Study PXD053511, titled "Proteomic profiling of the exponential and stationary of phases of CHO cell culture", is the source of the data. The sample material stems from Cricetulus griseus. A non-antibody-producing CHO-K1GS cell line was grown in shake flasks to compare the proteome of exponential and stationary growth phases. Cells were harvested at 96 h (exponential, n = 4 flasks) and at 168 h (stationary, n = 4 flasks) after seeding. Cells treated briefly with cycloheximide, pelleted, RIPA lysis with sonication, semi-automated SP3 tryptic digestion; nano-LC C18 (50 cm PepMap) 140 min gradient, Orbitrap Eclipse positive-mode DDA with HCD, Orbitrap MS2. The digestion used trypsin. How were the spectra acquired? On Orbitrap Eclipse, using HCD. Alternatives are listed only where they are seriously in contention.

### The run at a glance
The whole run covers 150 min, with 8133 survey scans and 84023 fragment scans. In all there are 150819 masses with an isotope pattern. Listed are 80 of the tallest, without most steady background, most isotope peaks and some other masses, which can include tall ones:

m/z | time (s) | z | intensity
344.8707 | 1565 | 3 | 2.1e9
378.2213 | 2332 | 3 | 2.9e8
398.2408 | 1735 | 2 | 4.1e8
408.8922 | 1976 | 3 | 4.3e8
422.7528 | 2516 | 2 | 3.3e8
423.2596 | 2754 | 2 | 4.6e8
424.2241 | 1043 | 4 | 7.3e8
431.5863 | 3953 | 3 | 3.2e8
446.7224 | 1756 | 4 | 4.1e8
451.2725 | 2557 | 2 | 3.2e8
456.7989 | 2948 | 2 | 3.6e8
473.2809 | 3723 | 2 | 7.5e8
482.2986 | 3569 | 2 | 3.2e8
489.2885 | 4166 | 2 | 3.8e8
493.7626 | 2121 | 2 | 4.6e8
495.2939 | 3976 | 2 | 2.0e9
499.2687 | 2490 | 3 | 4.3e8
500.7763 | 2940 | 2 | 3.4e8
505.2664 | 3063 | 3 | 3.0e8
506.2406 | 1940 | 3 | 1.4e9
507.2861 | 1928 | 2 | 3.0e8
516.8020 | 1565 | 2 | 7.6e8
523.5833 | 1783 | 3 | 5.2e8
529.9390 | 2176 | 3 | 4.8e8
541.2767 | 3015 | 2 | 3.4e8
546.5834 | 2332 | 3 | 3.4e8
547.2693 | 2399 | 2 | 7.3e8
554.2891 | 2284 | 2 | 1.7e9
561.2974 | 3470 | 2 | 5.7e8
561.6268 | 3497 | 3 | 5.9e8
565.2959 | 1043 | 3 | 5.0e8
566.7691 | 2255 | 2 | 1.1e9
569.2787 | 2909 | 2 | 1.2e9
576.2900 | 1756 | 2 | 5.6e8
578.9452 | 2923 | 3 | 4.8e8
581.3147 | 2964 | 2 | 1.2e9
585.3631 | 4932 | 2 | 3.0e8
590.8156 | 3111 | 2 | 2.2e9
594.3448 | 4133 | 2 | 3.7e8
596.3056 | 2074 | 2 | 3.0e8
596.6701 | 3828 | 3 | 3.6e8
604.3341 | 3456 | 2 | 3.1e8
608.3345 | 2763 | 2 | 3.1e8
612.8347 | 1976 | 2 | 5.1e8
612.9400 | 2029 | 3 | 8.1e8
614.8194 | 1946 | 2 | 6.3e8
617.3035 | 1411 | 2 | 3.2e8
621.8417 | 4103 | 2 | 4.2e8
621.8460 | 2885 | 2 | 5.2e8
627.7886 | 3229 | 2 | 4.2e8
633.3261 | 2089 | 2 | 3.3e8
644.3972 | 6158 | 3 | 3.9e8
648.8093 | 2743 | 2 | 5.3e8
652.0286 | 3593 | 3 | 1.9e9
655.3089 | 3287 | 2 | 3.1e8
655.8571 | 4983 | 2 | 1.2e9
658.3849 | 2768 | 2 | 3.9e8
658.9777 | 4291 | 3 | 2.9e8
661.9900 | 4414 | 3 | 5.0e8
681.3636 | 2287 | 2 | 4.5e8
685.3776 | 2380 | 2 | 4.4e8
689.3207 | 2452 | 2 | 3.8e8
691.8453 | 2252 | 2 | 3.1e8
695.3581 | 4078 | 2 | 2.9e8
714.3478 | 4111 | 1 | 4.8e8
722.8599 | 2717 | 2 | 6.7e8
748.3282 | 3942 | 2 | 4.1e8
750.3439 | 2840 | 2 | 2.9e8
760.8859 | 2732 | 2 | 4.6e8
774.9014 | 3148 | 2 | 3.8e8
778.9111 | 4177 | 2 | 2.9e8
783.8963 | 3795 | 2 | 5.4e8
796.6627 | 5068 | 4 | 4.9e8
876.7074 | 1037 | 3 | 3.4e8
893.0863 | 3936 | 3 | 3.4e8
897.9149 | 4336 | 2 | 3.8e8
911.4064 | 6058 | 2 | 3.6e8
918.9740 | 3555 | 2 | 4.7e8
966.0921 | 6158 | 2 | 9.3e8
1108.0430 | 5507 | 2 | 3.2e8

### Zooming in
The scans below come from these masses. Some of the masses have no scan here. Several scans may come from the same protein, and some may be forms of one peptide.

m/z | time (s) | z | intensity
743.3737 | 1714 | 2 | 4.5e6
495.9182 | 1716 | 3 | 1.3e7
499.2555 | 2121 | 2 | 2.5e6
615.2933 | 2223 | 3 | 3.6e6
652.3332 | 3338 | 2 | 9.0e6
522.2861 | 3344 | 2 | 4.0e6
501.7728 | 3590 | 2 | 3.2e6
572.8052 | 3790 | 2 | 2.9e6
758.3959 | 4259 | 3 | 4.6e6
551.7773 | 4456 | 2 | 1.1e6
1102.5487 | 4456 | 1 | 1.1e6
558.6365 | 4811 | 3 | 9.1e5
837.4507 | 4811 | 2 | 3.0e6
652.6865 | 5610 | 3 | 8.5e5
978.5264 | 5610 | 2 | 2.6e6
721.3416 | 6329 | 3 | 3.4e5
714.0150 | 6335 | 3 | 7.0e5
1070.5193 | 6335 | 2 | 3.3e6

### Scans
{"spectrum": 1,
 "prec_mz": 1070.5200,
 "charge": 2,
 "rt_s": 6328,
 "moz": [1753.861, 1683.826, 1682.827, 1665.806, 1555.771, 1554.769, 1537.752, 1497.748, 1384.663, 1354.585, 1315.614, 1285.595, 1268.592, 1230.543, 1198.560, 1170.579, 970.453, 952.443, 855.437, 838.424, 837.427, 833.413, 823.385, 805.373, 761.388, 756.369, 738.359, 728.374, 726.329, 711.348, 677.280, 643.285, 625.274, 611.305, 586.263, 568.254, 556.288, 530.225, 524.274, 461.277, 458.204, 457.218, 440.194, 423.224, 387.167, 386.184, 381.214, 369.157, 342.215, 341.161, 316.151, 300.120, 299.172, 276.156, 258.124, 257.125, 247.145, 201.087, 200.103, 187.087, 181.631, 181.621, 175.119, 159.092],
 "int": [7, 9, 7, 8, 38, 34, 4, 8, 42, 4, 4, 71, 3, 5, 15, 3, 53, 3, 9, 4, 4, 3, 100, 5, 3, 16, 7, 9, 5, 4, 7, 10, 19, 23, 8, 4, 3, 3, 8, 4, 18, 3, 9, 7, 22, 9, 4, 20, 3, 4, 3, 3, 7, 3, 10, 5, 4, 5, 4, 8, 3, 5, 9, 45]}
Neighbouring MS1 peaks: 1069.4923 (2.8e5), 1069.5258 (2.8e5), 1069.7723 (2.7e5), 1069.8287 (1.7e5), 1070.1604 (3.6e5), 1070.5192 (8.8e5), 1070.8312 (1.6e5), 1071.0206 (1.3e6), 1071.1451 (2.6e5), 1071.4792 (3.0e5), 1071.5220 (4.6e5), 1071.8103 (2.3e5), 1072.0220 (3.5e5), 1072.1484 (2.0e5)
Labelled peaks:
ion	m/z
y7	823.385
y11	1285.595
y8	970.453
W immonium	159.092
y12	1384.663
y14 13C	1555.771
y14	1554.769
y5	611.305
b3	387.167
b3-H2O	369.157
b6-H2O	625.274
b4	458.204
b7	756.369
y10	1198.560
b6	643.285
int. AW	258.124
b4-H2O	440.194
b8	855.437
y15 13C	1683.826
int. WAQ	386.184
a7	728.374
y15-NH3	1665.806
b5	586.263
y13	1497.748
y4	524.274
b7-H2O	738.359
int. QGL	299.172
y3	423.224
int. PDSTFE	677.280
y15	1682.827
y16	1753.861
b2	201.087
int. AQG	257.125
y7-H2O	805.373
y6	726.329
int. VF	247.145
int. AQ	200.103
y14-NH3	1537.752
b8-H2O	837.427
b5-H2O	568.254
y2	276.156
b11	1170.579
int. AWAQ	457.218
y8-H2O	952.443
int. VSE	316.151
int. PDS	300.120
Potential peptides:
- EAWAQGLVSEVFPDSTFEK | very high

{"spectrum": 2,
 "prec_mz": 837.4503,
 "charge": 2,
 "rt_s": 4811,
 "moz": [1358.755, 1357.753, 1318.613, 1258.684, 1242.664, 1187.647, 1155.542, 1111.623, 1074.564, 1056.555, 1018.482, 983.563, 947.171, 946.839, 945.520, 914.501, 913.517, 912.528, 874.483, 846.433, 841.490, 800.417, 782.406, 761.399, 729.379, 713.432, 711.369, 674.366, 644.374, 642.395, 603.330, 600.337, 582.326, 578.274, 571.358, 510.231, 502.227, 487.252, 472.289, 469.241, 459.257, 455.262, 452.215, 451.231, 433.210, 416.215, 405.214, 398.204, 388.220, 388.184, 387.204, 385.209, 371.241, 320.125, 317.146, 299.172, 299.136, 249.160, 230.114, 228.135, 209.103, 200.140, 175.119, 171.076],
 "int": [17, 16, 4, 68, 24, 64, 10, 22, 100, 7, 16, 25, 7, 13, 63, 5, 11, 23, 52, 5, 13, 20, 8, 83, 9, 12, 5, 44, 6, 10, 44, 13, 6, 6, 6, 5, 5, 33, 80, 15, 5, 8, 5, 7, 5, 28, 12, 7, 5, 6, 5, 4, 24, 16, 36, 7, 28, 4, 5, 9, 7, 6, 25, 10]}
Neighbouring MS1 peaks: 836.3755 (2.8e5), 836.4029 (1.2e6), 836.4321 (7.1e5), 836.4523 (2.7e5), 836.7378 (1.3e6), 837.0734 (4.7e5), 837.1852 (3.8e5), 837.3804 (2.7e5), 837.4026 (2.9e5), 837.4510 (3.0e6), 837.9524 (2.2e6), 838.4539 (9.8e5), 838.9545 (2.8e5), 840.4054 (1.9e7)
Labelled peaks:
ion	m/z
y10	1074.564
y7	761.399
y4	472.289
y12	1258.684
y11	1187.647
y9	945.520
y8	874.483
y6	674.366
y5	603.330
b3	317.146
b5	487.252
b4	416.215
b3-H2O	299.136
y1	175.119
b8	800.417
y13 13C	1358.755
y13	1357.753
b5-H2O	469.241
b6	600.337
b2-H2O	171.076
int. QV	228.135
b7	729.379
y4-NH3	455.262
b8-H2O	782.406
y10-H2O	1056.555
b4-H2O	398.204
int. QVA	299.172
int. QV-CO	200.140
b6-H2O	582.326
int. TQ	230.114
a5	459.257
b7-H2O	711.369
a4	388.220
int. AIEA	385.209
Potential peptides:
- STQVAIEALSAMPTVR | very high
Probably mixed in: FDGIMQAAQAASIPVR (2+, m/z 837.94): b3 320.125, y3 371.241, b4 433.210, y5 571.358, y6 642.395, y7 713.432, y8 841.490, y9 912.528, y10 983.563, y11 1111.623, y12 1242.664

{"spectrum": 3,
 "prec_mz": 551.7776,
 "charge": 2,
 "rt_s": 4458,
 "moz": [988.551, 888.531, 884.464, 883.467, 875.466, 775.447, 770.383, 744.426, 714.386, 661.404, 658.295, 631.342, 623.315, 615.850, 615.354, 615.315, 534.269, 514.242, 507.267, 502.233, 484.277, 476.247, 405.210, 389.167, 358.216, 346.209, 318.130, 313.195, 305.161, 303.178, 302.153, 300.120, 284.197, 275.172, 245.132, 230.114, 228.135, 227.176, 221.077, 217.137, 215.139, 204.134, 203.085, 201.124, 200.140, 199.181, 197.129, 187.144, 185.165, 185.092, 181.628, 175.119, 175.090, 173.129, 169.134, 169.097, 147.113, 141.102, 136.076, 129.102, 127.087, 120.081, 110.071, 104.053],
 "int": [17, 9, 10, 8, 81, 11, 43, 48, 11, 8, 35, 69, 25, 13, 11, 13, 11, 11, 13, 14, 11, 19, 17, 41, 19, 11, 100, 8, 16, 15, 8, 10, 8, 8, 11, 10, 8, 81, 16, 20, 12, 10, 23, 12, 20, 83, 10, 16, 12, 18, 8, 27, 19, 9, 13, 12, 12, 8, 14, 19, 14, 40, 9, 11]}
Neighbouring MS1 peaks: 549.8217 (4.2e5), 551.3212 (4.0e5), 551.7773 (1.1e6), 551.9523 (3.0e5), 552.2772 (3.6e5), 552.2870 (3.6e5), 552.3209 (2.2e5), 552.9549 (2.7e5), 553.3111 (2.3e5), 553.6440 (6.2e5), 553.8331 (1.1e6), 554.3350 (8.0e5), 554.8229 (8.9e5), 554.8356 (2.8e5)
Labelled peaks:
ion	m/z
y3	318.130
y4	389.167
b2	203.085
a2	175.090
y2	221.077
b5	502.233
b6	615.315
M immonium	104.053
b7	714.386
y3-H2O	300.120
int. ALV	284.197
b3	302.153
Potential peptides:
- AMVEALVAPSD | very high
Probably mixed in: ILMLGLDAAGK (2+, m/z 551.32): y1 147.113, y2 204.134, b2 227.176, y3 275.172, y4 346.209, b3 358.216, y7 631.342, y8 744.426, y9 875.466, y10 988.551

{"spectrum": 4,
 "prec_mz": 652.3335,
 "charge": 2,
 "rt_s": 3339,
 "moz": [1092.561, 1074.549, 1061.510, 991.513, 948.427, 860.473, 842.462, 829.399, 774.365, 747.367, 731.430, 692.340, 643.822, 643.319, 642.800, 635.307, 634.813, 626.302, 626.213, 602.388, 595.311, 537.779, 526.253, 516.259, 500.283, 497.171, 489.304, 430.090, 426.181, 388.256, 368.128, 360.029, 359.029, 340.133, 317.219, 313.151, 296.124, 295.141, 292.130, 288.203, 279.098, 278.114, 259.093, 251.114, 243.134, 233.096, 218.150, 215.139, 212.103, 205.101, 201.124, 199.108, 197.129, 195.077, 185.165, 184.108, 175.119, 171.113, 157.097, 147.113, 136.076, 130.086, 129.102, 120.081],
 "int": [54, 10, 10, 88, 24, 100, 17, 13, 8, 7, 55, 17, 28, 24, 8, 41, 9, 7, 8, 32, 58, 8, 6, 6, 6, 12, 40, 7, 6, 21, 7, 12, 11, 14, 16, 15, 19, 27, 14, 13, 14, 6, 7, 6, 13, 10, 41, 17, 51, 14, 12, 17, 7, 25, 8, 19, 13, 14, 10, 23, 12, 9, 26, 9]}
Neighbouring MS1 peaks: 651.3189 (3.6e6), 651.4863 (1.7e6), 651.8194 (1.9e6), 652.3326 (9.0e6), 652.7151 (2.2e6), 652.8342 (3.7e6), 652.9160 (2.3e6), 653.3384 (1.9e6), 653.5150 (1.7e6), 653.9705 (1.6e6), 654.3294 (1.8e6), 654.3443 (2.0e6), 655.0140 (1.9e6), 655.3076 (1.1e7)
Labelled peaks:
ion	m/z
y8	860.473
y9	991.513
y11²⁺	595.311
y7	731.430
y10	1092.561
b2	212.103
y2	218.150
y5	489.304
y6	602.388
prec-NH3²⁺	643.822
b3-H2O	295.141
y1-H2O	129.102
b2-NH3	195.077
y1	147.113
y4	388.256
b3-NH3	296.124
a2	184.108
int. IT	215.139
int. PT	199.108
y8-H2O	842.462
y3	317.219
b3	313.151
int. AV	171.113
int. TM-CO	205.101
int. EI	243.134
y2-NH3	201.124
y10-H2O	1074.549
int. TM	233.096
y1-NH3	130.086
y10-H2O²⁺	537.779
int. IT-H2O	197.129
int. EE	259.093
b4-H2O	426.181
Potential peptides:
- NPTMEEITAVAK | very high

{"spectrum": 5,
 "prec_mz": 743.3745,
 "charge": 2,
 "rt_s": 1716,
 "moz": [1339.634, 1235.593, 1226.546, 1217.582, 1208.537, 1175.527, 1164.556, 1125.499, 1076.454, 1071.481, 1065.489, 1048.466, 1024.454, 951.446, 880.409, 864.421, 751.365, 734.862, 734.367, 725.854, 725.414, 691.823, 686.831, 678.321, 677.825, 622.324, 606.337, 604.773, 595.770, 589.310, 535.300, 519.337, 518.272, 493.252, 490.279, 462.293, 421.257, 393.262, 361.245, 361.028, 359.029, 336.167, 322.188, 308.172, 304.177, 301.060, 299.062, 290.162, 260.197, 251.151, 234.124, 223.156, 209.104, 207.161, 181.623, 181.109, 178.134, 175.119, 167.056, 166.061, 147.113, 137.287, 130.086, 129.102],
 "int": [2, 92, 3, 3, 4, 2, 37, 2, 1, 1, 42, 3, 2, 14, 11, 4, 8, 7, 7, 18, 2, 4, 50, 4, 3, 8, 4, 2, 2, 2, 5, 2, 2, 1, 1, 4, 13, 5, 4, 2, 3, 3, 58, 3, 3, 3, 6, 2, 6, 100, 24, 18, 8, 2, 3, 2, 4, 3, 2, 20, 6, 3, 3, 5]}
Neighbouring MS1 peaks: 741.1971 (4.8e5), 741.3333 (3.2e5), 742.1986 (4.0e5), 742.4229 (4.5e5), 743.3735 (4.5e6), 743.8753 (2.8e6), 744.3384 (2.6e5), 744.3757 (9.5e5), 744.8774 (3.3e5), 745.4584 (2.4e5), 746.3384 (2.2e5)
Labelled peaks:
ion	m/z
b2	251.151
y11	1235.593
b3	322.188
y12²⁺	686.831
y9	1065.489
y10	1164.556
a2	223.156
y8	951.446
b4	421.257
y7	880.409
y6	751.365
y5	622.324
int. HA	209.104
prec-NH3²⁺	734.862
prec-H2O²⁺	734.367
y1	147.113
y2	260.197
b5	535.300
a4	393.262
y1-H2O	129.102
y3	361.245
b6	606.337
y4	462.293
b8	864.421
b11-H2O	1208.537
y12-NH3²⁺	678.321
y12-H2O²⁺	677.825
int. HAV	308.172
y9-NH3	1048.466
b11	1226.546
b3-H2O	304.177
y1-NH3	130.086
y11-H2O	1217.582
b11-H2O²⁺	604.773
b5-NH3	518.272
b10	1125.499
b9	1024.454
int. HA-CO	181.109
b6-NH3	589.310
b12	1339.634
Potential peptides:
- LHAVNAEEC[+57.0215]TTLK | very high

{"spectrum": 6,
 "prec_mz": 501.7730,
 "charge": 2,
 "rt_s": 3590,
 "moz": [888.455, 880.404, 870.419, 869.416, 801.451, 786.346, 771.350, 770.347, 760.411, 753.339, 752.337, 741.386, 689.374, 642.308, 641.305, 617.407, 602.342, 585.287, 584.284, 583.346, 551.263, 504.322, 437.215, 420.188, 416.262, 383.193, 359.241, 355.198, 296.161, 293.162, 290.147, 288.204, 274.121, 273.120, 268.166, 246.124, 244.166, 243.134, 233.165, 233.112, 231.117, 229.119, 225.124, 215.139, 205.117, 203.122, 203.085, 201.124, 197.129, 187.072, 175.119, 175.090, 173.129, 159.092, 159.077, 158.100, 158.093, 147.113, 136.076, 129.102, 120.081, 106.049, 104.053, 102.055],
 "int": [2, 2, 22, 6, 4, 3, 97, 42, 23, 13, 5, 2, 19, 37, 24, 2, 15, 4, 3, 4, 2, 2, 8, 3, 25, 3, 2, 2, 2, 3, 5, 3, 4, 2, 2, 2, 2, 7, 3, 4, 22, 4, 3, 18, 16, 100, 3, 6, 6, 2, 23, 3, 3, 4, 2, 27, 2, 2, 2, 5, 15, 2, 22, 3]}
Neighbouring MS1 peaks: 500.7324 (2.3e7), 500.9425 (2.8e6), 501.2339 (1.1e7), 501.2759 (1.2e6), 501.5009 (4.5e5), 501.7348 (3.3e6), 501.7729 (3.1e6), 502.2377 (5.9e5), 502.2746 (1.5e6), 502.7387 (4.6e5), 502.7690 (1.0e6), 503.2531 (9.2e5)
Labelled peaks:
ion	m/z
y4	416.262
y1	175.119
y7	760.411
y6	689.374
a2	215.139
y5	602.342
b2	243.134
W immonium	159.092
a1	102.055
b2-H2O	225.124
b4-H2O	383.193
y5-NH3²⁺	293.162
y2	288.204
b3-H2O	296.161
y1-NH3	158.093
y3	359.241
Potential peptides:
- ELASWGALR | very high
Probably mixed in: MVEGFFDR (2+, m/z 500.73): b2 231.117, y2 290.147, y3 437.215, y4 584.284, y5 641.305, y6 770.347, y7 869.416

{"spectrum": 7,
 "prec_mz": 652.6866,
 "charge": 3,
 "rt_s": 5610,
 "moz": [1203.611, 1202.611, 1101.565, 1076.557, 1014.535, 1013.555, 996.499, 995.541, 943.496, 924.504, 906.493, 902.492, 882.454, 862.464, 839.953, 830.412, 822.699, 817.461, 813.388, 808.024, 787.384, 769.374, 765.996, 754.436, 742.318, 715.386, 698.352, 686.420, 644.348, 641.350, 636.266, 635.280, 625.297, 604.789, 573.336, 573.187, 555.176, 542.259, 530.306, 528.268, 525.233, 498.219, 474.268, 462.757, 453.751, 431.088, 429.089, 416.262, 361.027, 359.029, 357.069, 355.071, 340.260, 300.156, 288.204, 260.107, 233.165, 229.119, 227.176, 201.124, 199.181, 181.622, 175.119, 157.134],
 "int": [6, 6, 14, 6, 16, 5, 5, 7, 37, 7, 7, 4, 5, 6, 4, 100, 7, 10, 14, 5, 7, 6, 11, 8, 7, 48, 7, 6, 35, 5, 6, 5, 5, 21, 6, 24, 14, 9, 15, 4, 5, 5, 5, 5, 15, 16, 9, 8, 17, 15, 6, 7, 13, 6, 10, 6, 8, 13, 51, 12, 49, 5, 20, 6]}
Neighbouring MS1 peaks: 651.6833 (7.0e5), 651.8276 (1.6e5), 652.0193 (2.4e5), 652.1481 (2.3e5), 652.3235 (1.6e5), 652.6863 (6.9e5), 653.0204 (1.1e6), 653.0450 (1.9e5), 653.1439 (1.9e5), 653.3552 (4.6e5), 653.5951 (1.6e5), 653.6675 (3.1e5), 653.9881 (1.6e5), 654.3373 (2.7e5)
Labelled peaks:
ion	m/z
y7	830.412
b2	227.176
a2	199.181
y6	715.386
y8	943.496
y5	644.348
y1	175.119
y9	1014.535
y4	530.306
y10	1101.565
y7-NH3	813.388
b3	340.260
int. LD	229.119
int. LD-CO	201.124
y2	288.204
y3	416.262
b7	754.436
b9-H2O	924.504
b10-H2O	995.541
y11 13C	1203.611
int. ALD	300.156
y11	1202.611
b10	1013.555
Potential peptides:
- LLILDDATSALDANNQLR | very high

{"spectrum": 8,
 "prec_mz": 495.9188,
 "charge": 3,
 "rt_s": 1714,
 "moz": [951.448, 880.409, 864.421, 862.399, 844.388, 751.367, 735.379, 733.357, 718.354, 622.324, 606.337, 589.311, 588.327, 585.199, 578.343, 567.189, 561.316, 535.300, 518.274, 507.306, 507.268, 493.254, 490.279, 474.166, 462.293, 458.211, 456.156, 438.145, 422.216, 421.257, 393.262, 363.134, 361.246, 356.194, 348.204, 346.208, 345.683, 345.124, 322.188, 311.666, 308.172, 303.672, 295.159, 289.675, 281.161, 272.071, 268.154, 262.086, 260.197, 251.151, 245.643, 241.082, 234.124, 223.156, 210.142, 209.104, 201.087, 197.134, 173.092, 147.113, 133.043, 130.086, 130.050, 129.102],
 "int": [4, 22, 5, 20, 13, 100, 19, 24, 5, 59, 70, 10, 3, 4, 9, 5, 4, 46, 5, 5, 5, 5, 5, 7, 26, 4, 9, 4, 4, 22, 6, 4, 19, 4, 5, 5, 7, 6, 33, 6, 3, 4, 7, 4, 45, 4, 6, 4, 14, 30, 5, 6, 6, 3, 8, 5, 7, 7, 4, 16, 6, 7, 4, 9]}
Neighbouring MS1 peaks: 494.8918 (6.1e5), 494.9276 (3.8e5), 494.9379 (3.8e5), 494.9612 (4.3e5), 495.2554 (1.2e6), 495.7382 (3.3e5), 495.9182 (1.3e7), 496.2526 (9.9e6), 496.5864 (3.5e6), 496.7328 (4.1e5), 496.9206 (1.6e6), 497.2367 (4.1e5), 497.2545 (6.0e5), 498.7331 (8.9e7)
Same neutral mass as scan 5, in a different charge state and at about the same time. Shared peaks include that scan's y1, y2, y3, y4, y5, y6, y7 and y8.
Labelled peaks:
ion	m/z
y6	751.367
b6	606.337
y5	622.324
b5	535.300
b3	322.188
b2	251.151
y4	462.293
y6-H2O	733.357
y7	880.409
b4	421.257
y7-H2O	862.399
b7	735.379
y3	361.246
y1	147.113
y2	260.197
b6-NH3	589.311
y1-H2O	129.102
a6	578.343
y1-NH3	130.086
b6-NH3²⁺	295.159
int. AE	201.087
int. C[+57.0215]TT-H2O	345.124
y5²⁺	311.666
b5²⁺	268.154
C(cam) immonium	133.043
a4	393.262
a5	507.306
b7-NH3	718.354
b5-NH3	518.274
b8	864.421
int. HA	209.104
b6²⁺	303.672
int. AE-CO	173.092
int. C[+57.0215]TT	363.134
int. HAVN	422.216
int. AVNA	356.194
y8	951.448
int. C[+57.0215]T	262.086
b6-H2O	588.327
int. HAV	308.172
a2	223.156
Potential peptides:
- LHAVNAEEC[+57.0215]TTLK | very high

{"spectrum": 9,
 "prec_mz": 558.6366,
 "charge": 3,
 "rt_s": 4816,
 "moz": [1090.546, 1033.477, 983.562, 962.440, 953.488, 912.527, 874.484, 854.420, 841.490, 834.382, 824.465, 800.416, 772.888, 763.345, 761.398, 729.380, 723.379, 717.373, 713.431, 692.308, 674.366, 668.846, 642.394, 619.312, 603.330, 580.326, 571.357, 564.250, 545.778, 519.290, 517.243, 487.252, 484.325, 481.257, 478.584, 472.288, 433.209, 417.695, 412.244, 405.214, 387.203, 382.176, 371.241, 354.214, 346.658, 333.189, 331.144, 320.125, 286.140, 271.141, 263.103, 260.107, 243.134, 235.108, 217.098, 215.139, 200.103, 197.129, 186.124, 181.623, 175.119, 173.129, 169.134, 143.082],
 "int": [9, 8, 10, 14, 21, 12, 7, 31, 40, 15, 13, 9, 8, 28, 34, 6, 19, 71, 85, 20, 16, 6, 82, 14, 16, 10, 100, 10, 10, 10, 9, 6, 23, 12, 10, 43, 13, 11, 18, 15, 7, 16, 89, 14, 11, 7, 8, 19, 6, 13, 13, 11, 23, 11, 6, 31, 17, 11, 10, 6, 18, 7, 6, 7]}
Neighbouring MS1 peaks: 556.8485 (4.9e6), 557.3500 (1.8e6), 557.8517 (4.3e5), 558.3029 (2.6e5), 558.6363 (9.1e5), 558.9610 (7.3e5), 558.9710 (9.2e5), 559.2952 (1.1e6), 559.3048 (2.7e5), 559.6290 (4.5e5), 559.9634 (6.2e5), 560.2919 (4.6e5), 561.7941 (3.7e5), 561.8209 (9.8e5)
Same neutral mass as scan 2, in a different charge state and at about the same time. The peaks in common include scan 2's b7, b8, y1, y4, y5, y6, y7 and y8.
Labelled peaks:
ion	m/z
y4	472.288
y7	761.398
y1	175.119
y5	603.330
y6	674.366
b8	800.416
y8	874.484
b5	487.252
b7	729.380
Potential peptides:
- STQVAIEALSAMPTVR | moderate
- STQVAIEALSAMTPVR | very low
Two adjacent residues could be the other way round.
Probably mixed in: FDGIMQAAQAASIPVR (3+, m/z 558.96): b2 263.103, b3 320.125, y3 371.241, b4 433.209, y4 484.325, b5 564.250, y5 571.357, y6 642.394, b6 692.308, y7 713.431, b7 763.345, b8 834.382, y8 841.490, y9 912.527, b9 962.440, y10 983.562, b10 1033.477

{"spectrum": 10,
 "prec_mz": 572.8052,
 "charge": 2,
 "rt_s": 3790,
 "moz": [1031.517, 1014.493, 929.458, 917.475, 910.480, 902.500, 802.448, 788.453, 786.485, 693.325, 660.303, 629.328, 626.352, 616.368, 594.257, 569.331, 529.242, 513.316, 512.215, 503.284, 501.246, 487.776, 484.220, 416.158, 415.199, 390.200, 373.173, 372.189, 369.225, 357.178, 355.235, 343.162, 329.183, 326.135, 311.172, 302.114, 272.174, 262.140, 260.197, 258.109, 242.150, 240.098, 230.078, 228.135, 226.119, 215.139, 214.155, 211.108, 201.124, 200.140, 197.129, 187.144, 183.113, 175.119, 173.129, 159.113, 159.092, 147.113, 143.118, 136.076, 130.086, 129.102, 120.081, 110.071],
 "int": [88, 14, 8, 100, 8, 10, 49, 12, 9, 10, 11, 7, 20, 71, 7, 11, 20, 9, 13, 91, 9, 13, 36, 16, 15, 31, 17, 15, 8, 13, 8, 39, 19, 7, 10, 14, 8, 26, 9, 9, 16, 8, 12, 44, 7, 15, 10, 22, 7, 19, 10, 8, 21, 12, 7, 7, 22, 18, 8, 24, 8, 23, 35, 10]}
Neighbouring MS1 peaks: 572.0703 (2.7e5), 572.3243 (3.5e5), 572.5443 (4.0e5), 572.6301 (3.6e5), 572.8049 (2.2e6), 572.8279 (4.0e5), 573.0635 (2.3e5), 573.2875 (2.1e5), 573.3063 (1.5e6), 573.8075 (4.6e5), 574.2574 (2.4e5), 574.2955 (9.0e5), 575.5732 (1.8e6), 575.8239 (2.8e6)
Labelled peaks:
ion	m/z
y7	917.475
y4	503.284
y8	1031.517
y5	616.368
y6	802.448
b2	228.135
b3	343.162
y3	390.200
y2	262.140
y1-H2O	129.102
W immonium	159.092
b2-NH3	211.108
b4	529.242
a2	200.140
y1	147.113
y3-NH3	373.173
int. NDW	416.158
int. LQ	242.150
int. DWI	415.199
y3-H2O	372.189
int. DW	302.114
y8-NH3	1014.493
int. LQD	357.178
b4-NH3	512.215
int. ND	230.078
int. LQ-CO	214.155
a4	501.246
y1-NH3	130.086
int. ILQ	355.235
b3-NH3	326.135
Potential peptides:
- INDWILQDK | very high

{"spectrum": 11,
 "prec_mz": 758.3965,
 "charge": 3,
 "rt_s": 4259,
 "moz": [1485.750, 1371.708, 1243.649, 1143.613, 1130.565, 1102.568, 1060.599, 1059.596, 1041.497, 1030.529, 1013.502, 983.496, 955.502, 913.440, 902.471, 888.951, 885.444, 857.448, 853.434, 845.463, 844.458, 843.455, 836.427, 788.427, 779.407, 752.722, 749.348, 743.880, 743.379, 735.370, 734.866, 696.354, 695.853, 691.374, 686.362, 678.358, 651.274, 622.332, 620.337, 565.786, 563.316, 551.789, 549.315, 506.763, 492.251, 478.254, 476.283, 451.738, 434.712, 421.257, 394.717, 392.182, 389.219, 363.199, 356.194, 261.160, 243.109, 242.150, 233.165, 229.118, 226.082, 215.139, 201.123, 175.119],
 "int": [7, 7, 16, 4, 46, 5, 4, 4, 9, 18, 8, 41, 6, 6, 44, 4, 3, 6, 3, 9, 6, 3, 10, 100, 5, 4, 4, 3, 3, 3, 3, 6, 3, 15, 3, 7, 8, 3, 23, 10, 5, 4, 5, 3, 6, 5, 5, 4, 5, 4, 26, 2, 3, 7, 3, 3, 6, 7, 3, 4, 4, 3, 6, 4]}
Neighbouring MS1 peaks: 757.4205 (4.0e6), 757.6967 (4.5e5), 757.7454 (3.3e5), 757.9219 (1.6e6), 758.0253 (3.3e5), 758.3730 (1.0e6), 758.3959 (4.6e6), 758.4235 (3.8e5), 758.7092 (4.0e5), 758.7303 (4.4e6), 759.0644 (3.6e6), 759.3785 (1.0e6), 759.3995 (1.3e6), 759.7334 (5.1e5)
Labelled peaks:
ion	m/z
y8	788.427
b10	1130.565
y9	902.471
b9	983.496
y8²⁺	394.717
y6	620.337
y10	1030.529
b11	1243.649
y7	691.374
b8	836.427
b10²⁺	565.786
y10-NH3	1013.502
b6	678.358
int. LQ	242.150
b13	1485.750
b12	1371.708
y3	363.199
a9	955.502
int. QN	243.109
b9²⁺	492.251
int. SI	201.123
y4	476.283
b7	779.407
y5	563.316
a10	1102.568
b5	549.315
y1	175.119
y11	1143.613
y9²⁺	451.738
prec-NH3³⁺	752.722
b4	421.257
b13²⁺ 13C	743.880
b13²⁺	743.379
int. FL	261.160
b13-NH3²⁺ 13C	735.370
y10-H2O²⁺	506.763
b13-NH3²⁺	734.866
int. FLQ	389.219
int. LQN	356.194
int. IT	215.139
int. FL-CO	233.165
y9-NH3	885.444
b11²⁺	622.332
b12²⁺	686.362
Potential peptides:
- AVLHQETGFFLQNPAGSITSR | very high

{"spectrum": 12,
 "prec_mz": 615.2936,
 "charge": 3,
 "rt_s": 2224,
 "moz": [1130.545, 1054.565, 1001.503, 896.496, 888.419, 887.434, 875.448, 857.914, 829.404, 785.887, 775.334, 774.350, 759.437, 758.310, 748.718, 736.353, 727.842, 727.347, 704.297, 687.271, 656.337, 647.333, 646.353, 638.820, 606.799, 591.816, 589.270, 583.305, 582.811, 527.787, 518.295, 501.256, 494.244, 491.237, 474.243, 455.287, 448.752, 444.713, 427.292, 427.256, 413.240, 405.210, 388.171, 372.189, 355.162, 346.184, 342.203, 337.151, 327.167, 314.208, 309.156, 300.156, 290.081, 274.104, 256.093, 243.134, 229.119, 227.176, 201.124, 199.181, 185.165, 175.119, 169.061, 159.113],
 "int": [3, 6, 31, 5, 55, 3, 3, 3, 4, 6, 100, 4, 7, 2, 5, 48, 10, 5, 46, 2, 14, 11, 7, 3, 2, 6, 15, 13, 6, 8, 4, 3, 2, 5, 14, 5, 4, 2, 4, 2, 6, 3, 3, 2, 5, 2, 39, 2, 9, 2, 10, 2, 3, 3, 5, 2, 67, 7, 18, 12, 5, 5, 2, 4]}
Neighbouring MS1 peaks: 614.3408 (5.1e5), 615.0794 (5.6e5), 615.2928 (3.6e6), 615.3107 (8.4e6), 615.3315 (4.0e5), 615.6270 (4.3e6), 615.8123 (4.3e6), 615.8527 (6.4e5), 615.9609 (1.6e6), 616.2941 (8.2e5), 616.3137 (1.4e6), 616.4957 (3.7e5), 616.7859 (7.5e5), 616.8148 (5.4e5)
Labelled peaks:
ion	m/z
y12²⁺	736.353
y11²⁺	656.337
y10-NH3²⁺	583.305
y11-H2O²⁺	647.333
y12-NH3²⁺	727.842
y9²⁺	527.787
y5	646.353
y6	759.437
y13²⁺	785.887
y10-H2O²⁺	582.811
y10²⁺	591.816
y9	1054.565
y7	896.496
b4-H2O	355.162
y1	175.119
y12-H2O²⁺	727.347
b3-H2O	256.093
y4	518.295
y7²⁺	448.752
y14²⁺	829.404
y3	405.210
b3	274.104
y15²⁺	857.914
b2-H2O	169.061
Potential peptides:
- EGSVC[+57.0215]EQGTHLQLTER | very high

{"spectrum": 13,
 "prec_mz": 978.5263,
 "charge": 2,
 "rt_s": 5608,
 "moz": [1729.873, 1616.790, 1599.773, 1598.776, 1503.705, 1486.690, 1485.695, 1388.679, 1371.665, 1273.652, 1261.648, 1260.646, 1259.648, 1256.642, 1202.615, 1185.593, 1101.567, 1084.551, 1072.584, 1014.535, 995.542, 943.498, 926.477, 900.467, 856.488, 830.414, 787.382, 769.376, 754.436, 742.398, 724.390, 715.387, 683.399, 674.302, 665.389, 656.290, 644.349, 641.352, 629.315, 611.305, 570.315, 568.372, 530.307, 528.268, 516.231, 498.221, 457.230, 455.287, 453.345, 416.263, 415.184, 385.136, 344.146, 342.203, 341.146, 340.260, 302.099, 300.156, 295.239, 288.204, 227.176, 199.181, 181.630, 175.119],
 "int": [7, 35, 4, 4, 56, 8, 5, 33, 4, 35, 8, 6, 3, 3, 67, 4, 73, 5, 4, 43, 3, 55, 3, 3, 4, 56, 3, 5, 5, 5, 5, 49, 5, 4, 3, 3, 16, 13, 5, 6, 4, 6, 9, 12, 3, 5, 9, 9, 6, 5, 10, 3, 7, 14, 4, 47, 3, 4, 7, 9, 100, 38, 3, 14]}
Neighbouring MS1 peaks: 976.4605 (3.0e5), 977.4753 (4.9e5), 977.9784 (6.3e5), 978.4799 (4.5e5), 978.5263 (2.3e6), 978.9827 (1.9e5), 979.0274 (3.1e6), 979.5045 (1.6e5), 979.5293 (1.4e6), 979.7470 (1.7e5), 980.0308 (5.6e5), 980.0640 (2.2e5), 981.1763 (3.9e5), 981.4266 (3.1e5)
The same neutral mass as scan 7, in a different charge state and at about the same time. The peaks in common include that scan's y4, y5, y6, y7, y8, y9, y10 and y11.
Labelled peaks:
ion	m/z
b2	227.176
y10	1101.567
y11	1202.615
y7	830.414
y14	1503.705
y8	943.498
y6	715.387
b3	340.260
y9	1014.535
a2	199.181
y12	1273.652
y15	1616.790
y13	1388.679
y5	644.349
int. ILD	342.203
y1	175.119
int. LDDA	415.184
y4	530.307
int. ILDD	457.230
y2	288.204
int. LILD	455.287
y14-NH3	1486.690
int. LDD	344.146
y16	1729.873
b5	568.372
b4	453.345
y3	416.263
b7	754.436
y14-H2O	1485.695
b6	683.399
y15-NH3	1599.773
y13-NH3	1371.665
y11-NH3	1185.593
y15-H2O	1598.776
int. ALD	300.156
b6-H2O	665.389
int. DDA	302.099
b10-H2O	995.542
y8-NH3	926.477
Potential peptides:
- LLILDDATSALDANNQLR | very high

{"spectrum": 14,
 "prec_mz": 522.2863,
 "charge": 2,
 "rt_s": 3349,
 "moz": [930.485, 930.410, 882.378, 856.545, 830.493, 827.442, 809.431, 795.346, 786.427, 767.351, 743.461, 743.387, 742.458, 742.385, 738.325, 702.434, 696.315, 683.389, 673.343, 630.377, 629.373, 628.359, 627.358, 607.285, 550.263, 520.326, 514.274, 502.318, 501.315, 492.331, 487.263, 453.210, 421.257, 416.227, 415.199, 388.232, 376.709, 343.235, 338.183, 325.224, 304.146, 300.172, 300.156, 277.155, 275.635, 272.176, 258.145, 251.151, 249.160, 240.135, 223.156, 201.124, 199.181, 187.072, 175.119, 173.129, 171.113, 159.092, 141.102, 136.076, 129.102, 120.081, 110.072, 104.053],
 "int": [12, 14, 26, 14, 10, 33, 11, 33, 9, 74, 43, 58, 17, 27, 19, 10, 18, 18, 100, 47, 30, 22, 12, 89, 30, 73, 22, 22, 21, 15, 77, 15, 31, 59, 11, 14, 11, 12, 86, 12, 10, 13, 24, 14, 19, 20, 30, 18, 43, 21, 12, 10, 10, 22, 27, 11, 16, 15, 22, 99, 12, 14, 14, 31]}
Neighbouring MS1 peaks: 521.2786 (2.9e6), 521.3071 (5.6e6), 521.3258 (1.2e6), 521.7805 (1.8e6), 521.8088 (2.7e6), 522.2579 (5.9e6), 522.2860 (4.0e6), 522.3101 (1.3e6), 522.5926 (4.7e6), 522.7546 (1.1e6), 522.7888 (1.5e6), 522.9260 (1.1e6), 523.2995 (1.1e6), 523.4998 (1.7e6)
Labelled peaks:
ion	m/z
y6	673.343
y5	487.263
y4	416.227
b3	258.145
y1	175.119
b3-H2O	240.135
b2	171.113
W immonium	159.092
y9	930.485
y7	786.427
Potential peptides:
- LGSLWAPSGR | very high
Probably mixed in: HIGLVYSGMGPDYR (3+, m/z 522.26): b2 251.151, y2 338.183, b4 421.257, y3 453.210, b5 520.326, y4 550.263, y5 607.285, b6 683.389, y6 738.325, y7 795.346, b8 827.442, y8 882.378

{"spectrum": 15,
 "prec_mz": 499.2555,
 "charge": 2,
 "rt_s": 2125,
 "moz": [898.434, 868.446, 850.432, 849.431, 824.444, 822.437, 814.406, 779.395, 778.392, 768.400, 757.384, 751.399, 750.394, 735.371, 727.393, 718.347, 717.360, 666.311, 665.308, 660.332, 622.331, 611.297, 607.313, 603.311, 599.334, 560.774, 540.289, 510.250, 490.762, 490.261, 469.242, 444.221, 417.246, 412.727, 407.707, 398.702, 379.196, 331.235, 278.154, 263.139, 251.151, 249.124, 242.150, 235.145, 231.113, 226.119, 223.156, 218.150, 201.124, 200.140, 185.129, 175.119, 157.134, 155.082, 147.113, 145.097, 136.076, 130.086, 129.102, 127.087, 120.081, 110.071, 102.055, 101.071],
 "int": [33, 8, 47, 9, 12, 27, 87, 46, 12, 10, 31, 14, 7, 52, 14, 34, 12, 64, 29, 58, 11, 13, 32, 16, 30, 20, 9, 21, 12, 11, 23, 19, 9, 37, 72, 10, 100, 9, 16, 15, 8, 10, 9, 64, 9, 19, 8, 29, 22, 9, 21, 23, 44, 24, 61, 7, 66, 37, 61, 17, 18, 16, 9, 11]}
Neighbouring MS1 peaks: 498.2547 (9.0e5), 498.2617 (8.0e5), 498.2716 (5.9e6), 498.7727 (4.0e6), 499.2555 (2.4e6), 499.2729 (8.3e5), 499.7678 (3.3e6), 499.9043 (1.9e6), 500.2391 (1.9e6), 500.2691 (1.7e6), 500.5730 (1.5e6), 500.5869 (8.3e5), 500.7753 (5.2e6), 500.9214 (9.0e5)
Labelled peaks:
ion	m/z
Y immonium	136.076
a2	235.145
y1	147.113
y1-H2O	129.102
y6	735.371
y1-NH3	130.086
y6-NH3	718.347
y7	898.434
y5	607.313
y2	278.154
b2	263.139
y6-H2O	717.360
Q immonium	101.071
E immonium	102.055
Potential peptides:
- VYQSLEMK | very high
Probably mixed in: RFTMELAK (2+, m/z 498.27): y2 218.150, y3 331.235, b5 665.308, b6 778.392, b7 849.431

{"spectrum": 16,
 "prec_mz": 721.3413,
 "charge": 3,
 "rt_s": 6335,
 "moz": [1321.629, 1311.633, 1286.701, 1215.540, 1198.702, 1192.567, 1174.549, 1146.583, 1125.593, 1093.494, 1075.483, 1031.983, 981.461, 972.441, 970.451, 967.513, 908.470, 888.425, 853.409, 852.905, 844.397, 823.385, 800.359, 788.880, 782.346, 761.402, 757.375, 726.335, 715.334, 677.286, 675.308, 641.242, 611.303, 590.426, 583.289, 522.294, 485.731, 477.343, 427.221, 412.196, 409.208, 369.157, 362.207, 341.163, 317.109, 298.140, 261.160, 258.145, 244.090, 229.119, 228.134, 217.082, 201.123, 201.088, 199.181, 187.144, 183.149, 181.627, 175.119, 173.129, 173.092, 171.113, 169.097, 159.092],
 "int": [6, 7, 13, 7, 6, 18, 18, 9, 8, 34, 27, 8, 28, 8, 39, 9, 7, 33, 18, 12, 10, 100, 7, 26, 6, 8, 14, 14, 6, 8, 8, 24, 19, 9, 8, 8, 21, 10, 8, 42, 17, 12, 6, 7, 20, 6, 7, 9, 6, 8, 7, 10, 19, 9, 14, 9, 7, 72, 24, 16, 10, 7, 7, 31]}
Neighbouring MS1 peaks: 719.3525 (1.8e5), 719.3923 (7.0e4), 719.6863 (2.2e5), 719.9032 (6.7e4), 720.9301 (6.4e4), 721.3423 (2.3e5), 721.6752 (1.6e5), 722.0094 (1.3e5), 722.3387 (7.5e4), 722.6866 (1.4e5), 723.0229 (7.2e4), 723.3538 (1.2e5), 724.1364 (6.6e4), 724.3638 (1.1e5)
Against scan 1, this peptide measures about 21.98 Da heavier. Recurring here: that scan's b2, y5, y6, y7 and y8. Shifted by that mass: that scan's b11 to 1192.567.
Labelled peaks:
ion	m/z
y7	823.385
y7²⁺	412.196
y8	970.451
b10	1093.494
y16²⁺	888.425
W immonium	159.092
y17²⁺	981.461
b10-H2O	1075.483
y14²⁺	788.880
y8²⁺	485.731
y5	611.303
b11-H2O	1174.549
y15²⁺ 13C	853.409
b11	1192.567
y6	726.335
y15²⁺	852.905
b3-H2O	369.157
y15-NH3²⁺	844.397
a2	173.092
b2	201.088
y2-H2O	258.145
int. GL	171.113
prec-H2O³⁺	715.334
b12-H2O	1321.629
Potential peptides:
- EAWAQGLVSEVFPDSTFEK plus a sodium ion in place of a proton (+21.982 Da), site not determined | high

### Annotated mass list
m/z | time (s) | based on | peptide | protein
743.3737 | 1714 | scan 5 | LHAVNAEEC[+57.0215]TTLK | Enoyl-CoA delta isomerase 2 (A0A061I6T9)
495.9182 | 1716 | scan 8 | LHAVNAEEC[+57.0215]TTLK | Enoyl-CoA delta isomerase 2 (A0A061I6T9)
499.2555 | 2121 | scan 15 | VYQSLEMK | Tap2
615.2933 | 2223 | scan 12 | EGSVC[+57.0215]EQGTHLQLTER | Tap2
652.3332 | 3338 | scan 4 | NPTMEEITAVAK | Tap2
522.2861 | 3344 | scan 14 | LGSLWAPSGR | Tap2
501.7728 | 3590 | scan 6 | ELASWGALR | Tap2
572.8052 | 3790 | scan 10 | INDWILQDK | Tap2
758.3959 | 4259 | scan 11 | AVLHQETGFFLQNPAGSITSR | Tap2
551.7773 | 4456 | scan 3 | AMVEALVAPSD | Tap2
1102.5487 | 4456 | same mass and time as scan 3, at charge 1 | AMVEALVAPSD | Tap2
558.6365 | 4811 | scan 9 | STQVAIEALSAMPTVR (uncertain) | Tap2, if the peptide is right
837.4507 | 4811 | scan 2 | STQVAIEALSAMPTVR | Tap2
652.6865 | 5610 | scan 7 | LLILDDATSALDANNQLR | Tap2
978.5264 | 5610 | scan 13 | LLILDDATSALDANNQLR | Tap2
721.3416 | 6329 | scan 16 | EAWAQGLVSEVFPDSTFEK plus a sodium ion in place of a proton (+21.982 Da), site not determined | Enoyl-CoA delta isomerase 2 (A0A061I6T9)
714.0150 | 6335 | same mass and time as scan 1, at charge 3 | EAWAQGLVSEVFPDSTFEK | Enoyl-CoA delta isomerase 2 (A0A061I6T9)
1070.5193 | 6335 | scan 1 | EAWAQGLVSEVFPDSTFEK | Enoyl-CoA delta isomerase 2 (A0A061I6T9)

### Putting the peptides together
- Scans 1, 5, 8 and 16: 2 peptides of Enoyl-CoA delta isomerase 2 (H671_3g10498, A0A061I6T9). These scans cover residues 358-376 and 408-420 of its 442 residues.
- Scans 2, 3, 4, 6, 7, 10, 11, 12, 13, 14 and 15: 10 peptides of Antigen peptide transporter 1 (Tap2, G3HQS9). These scans cover residues 91-99, 133-142, 187-195, 243-263, 324-331, 339-354, 582-593, 639-656, 693-708 and 715-725 of its 725 residues. Scan 9 may belong here too.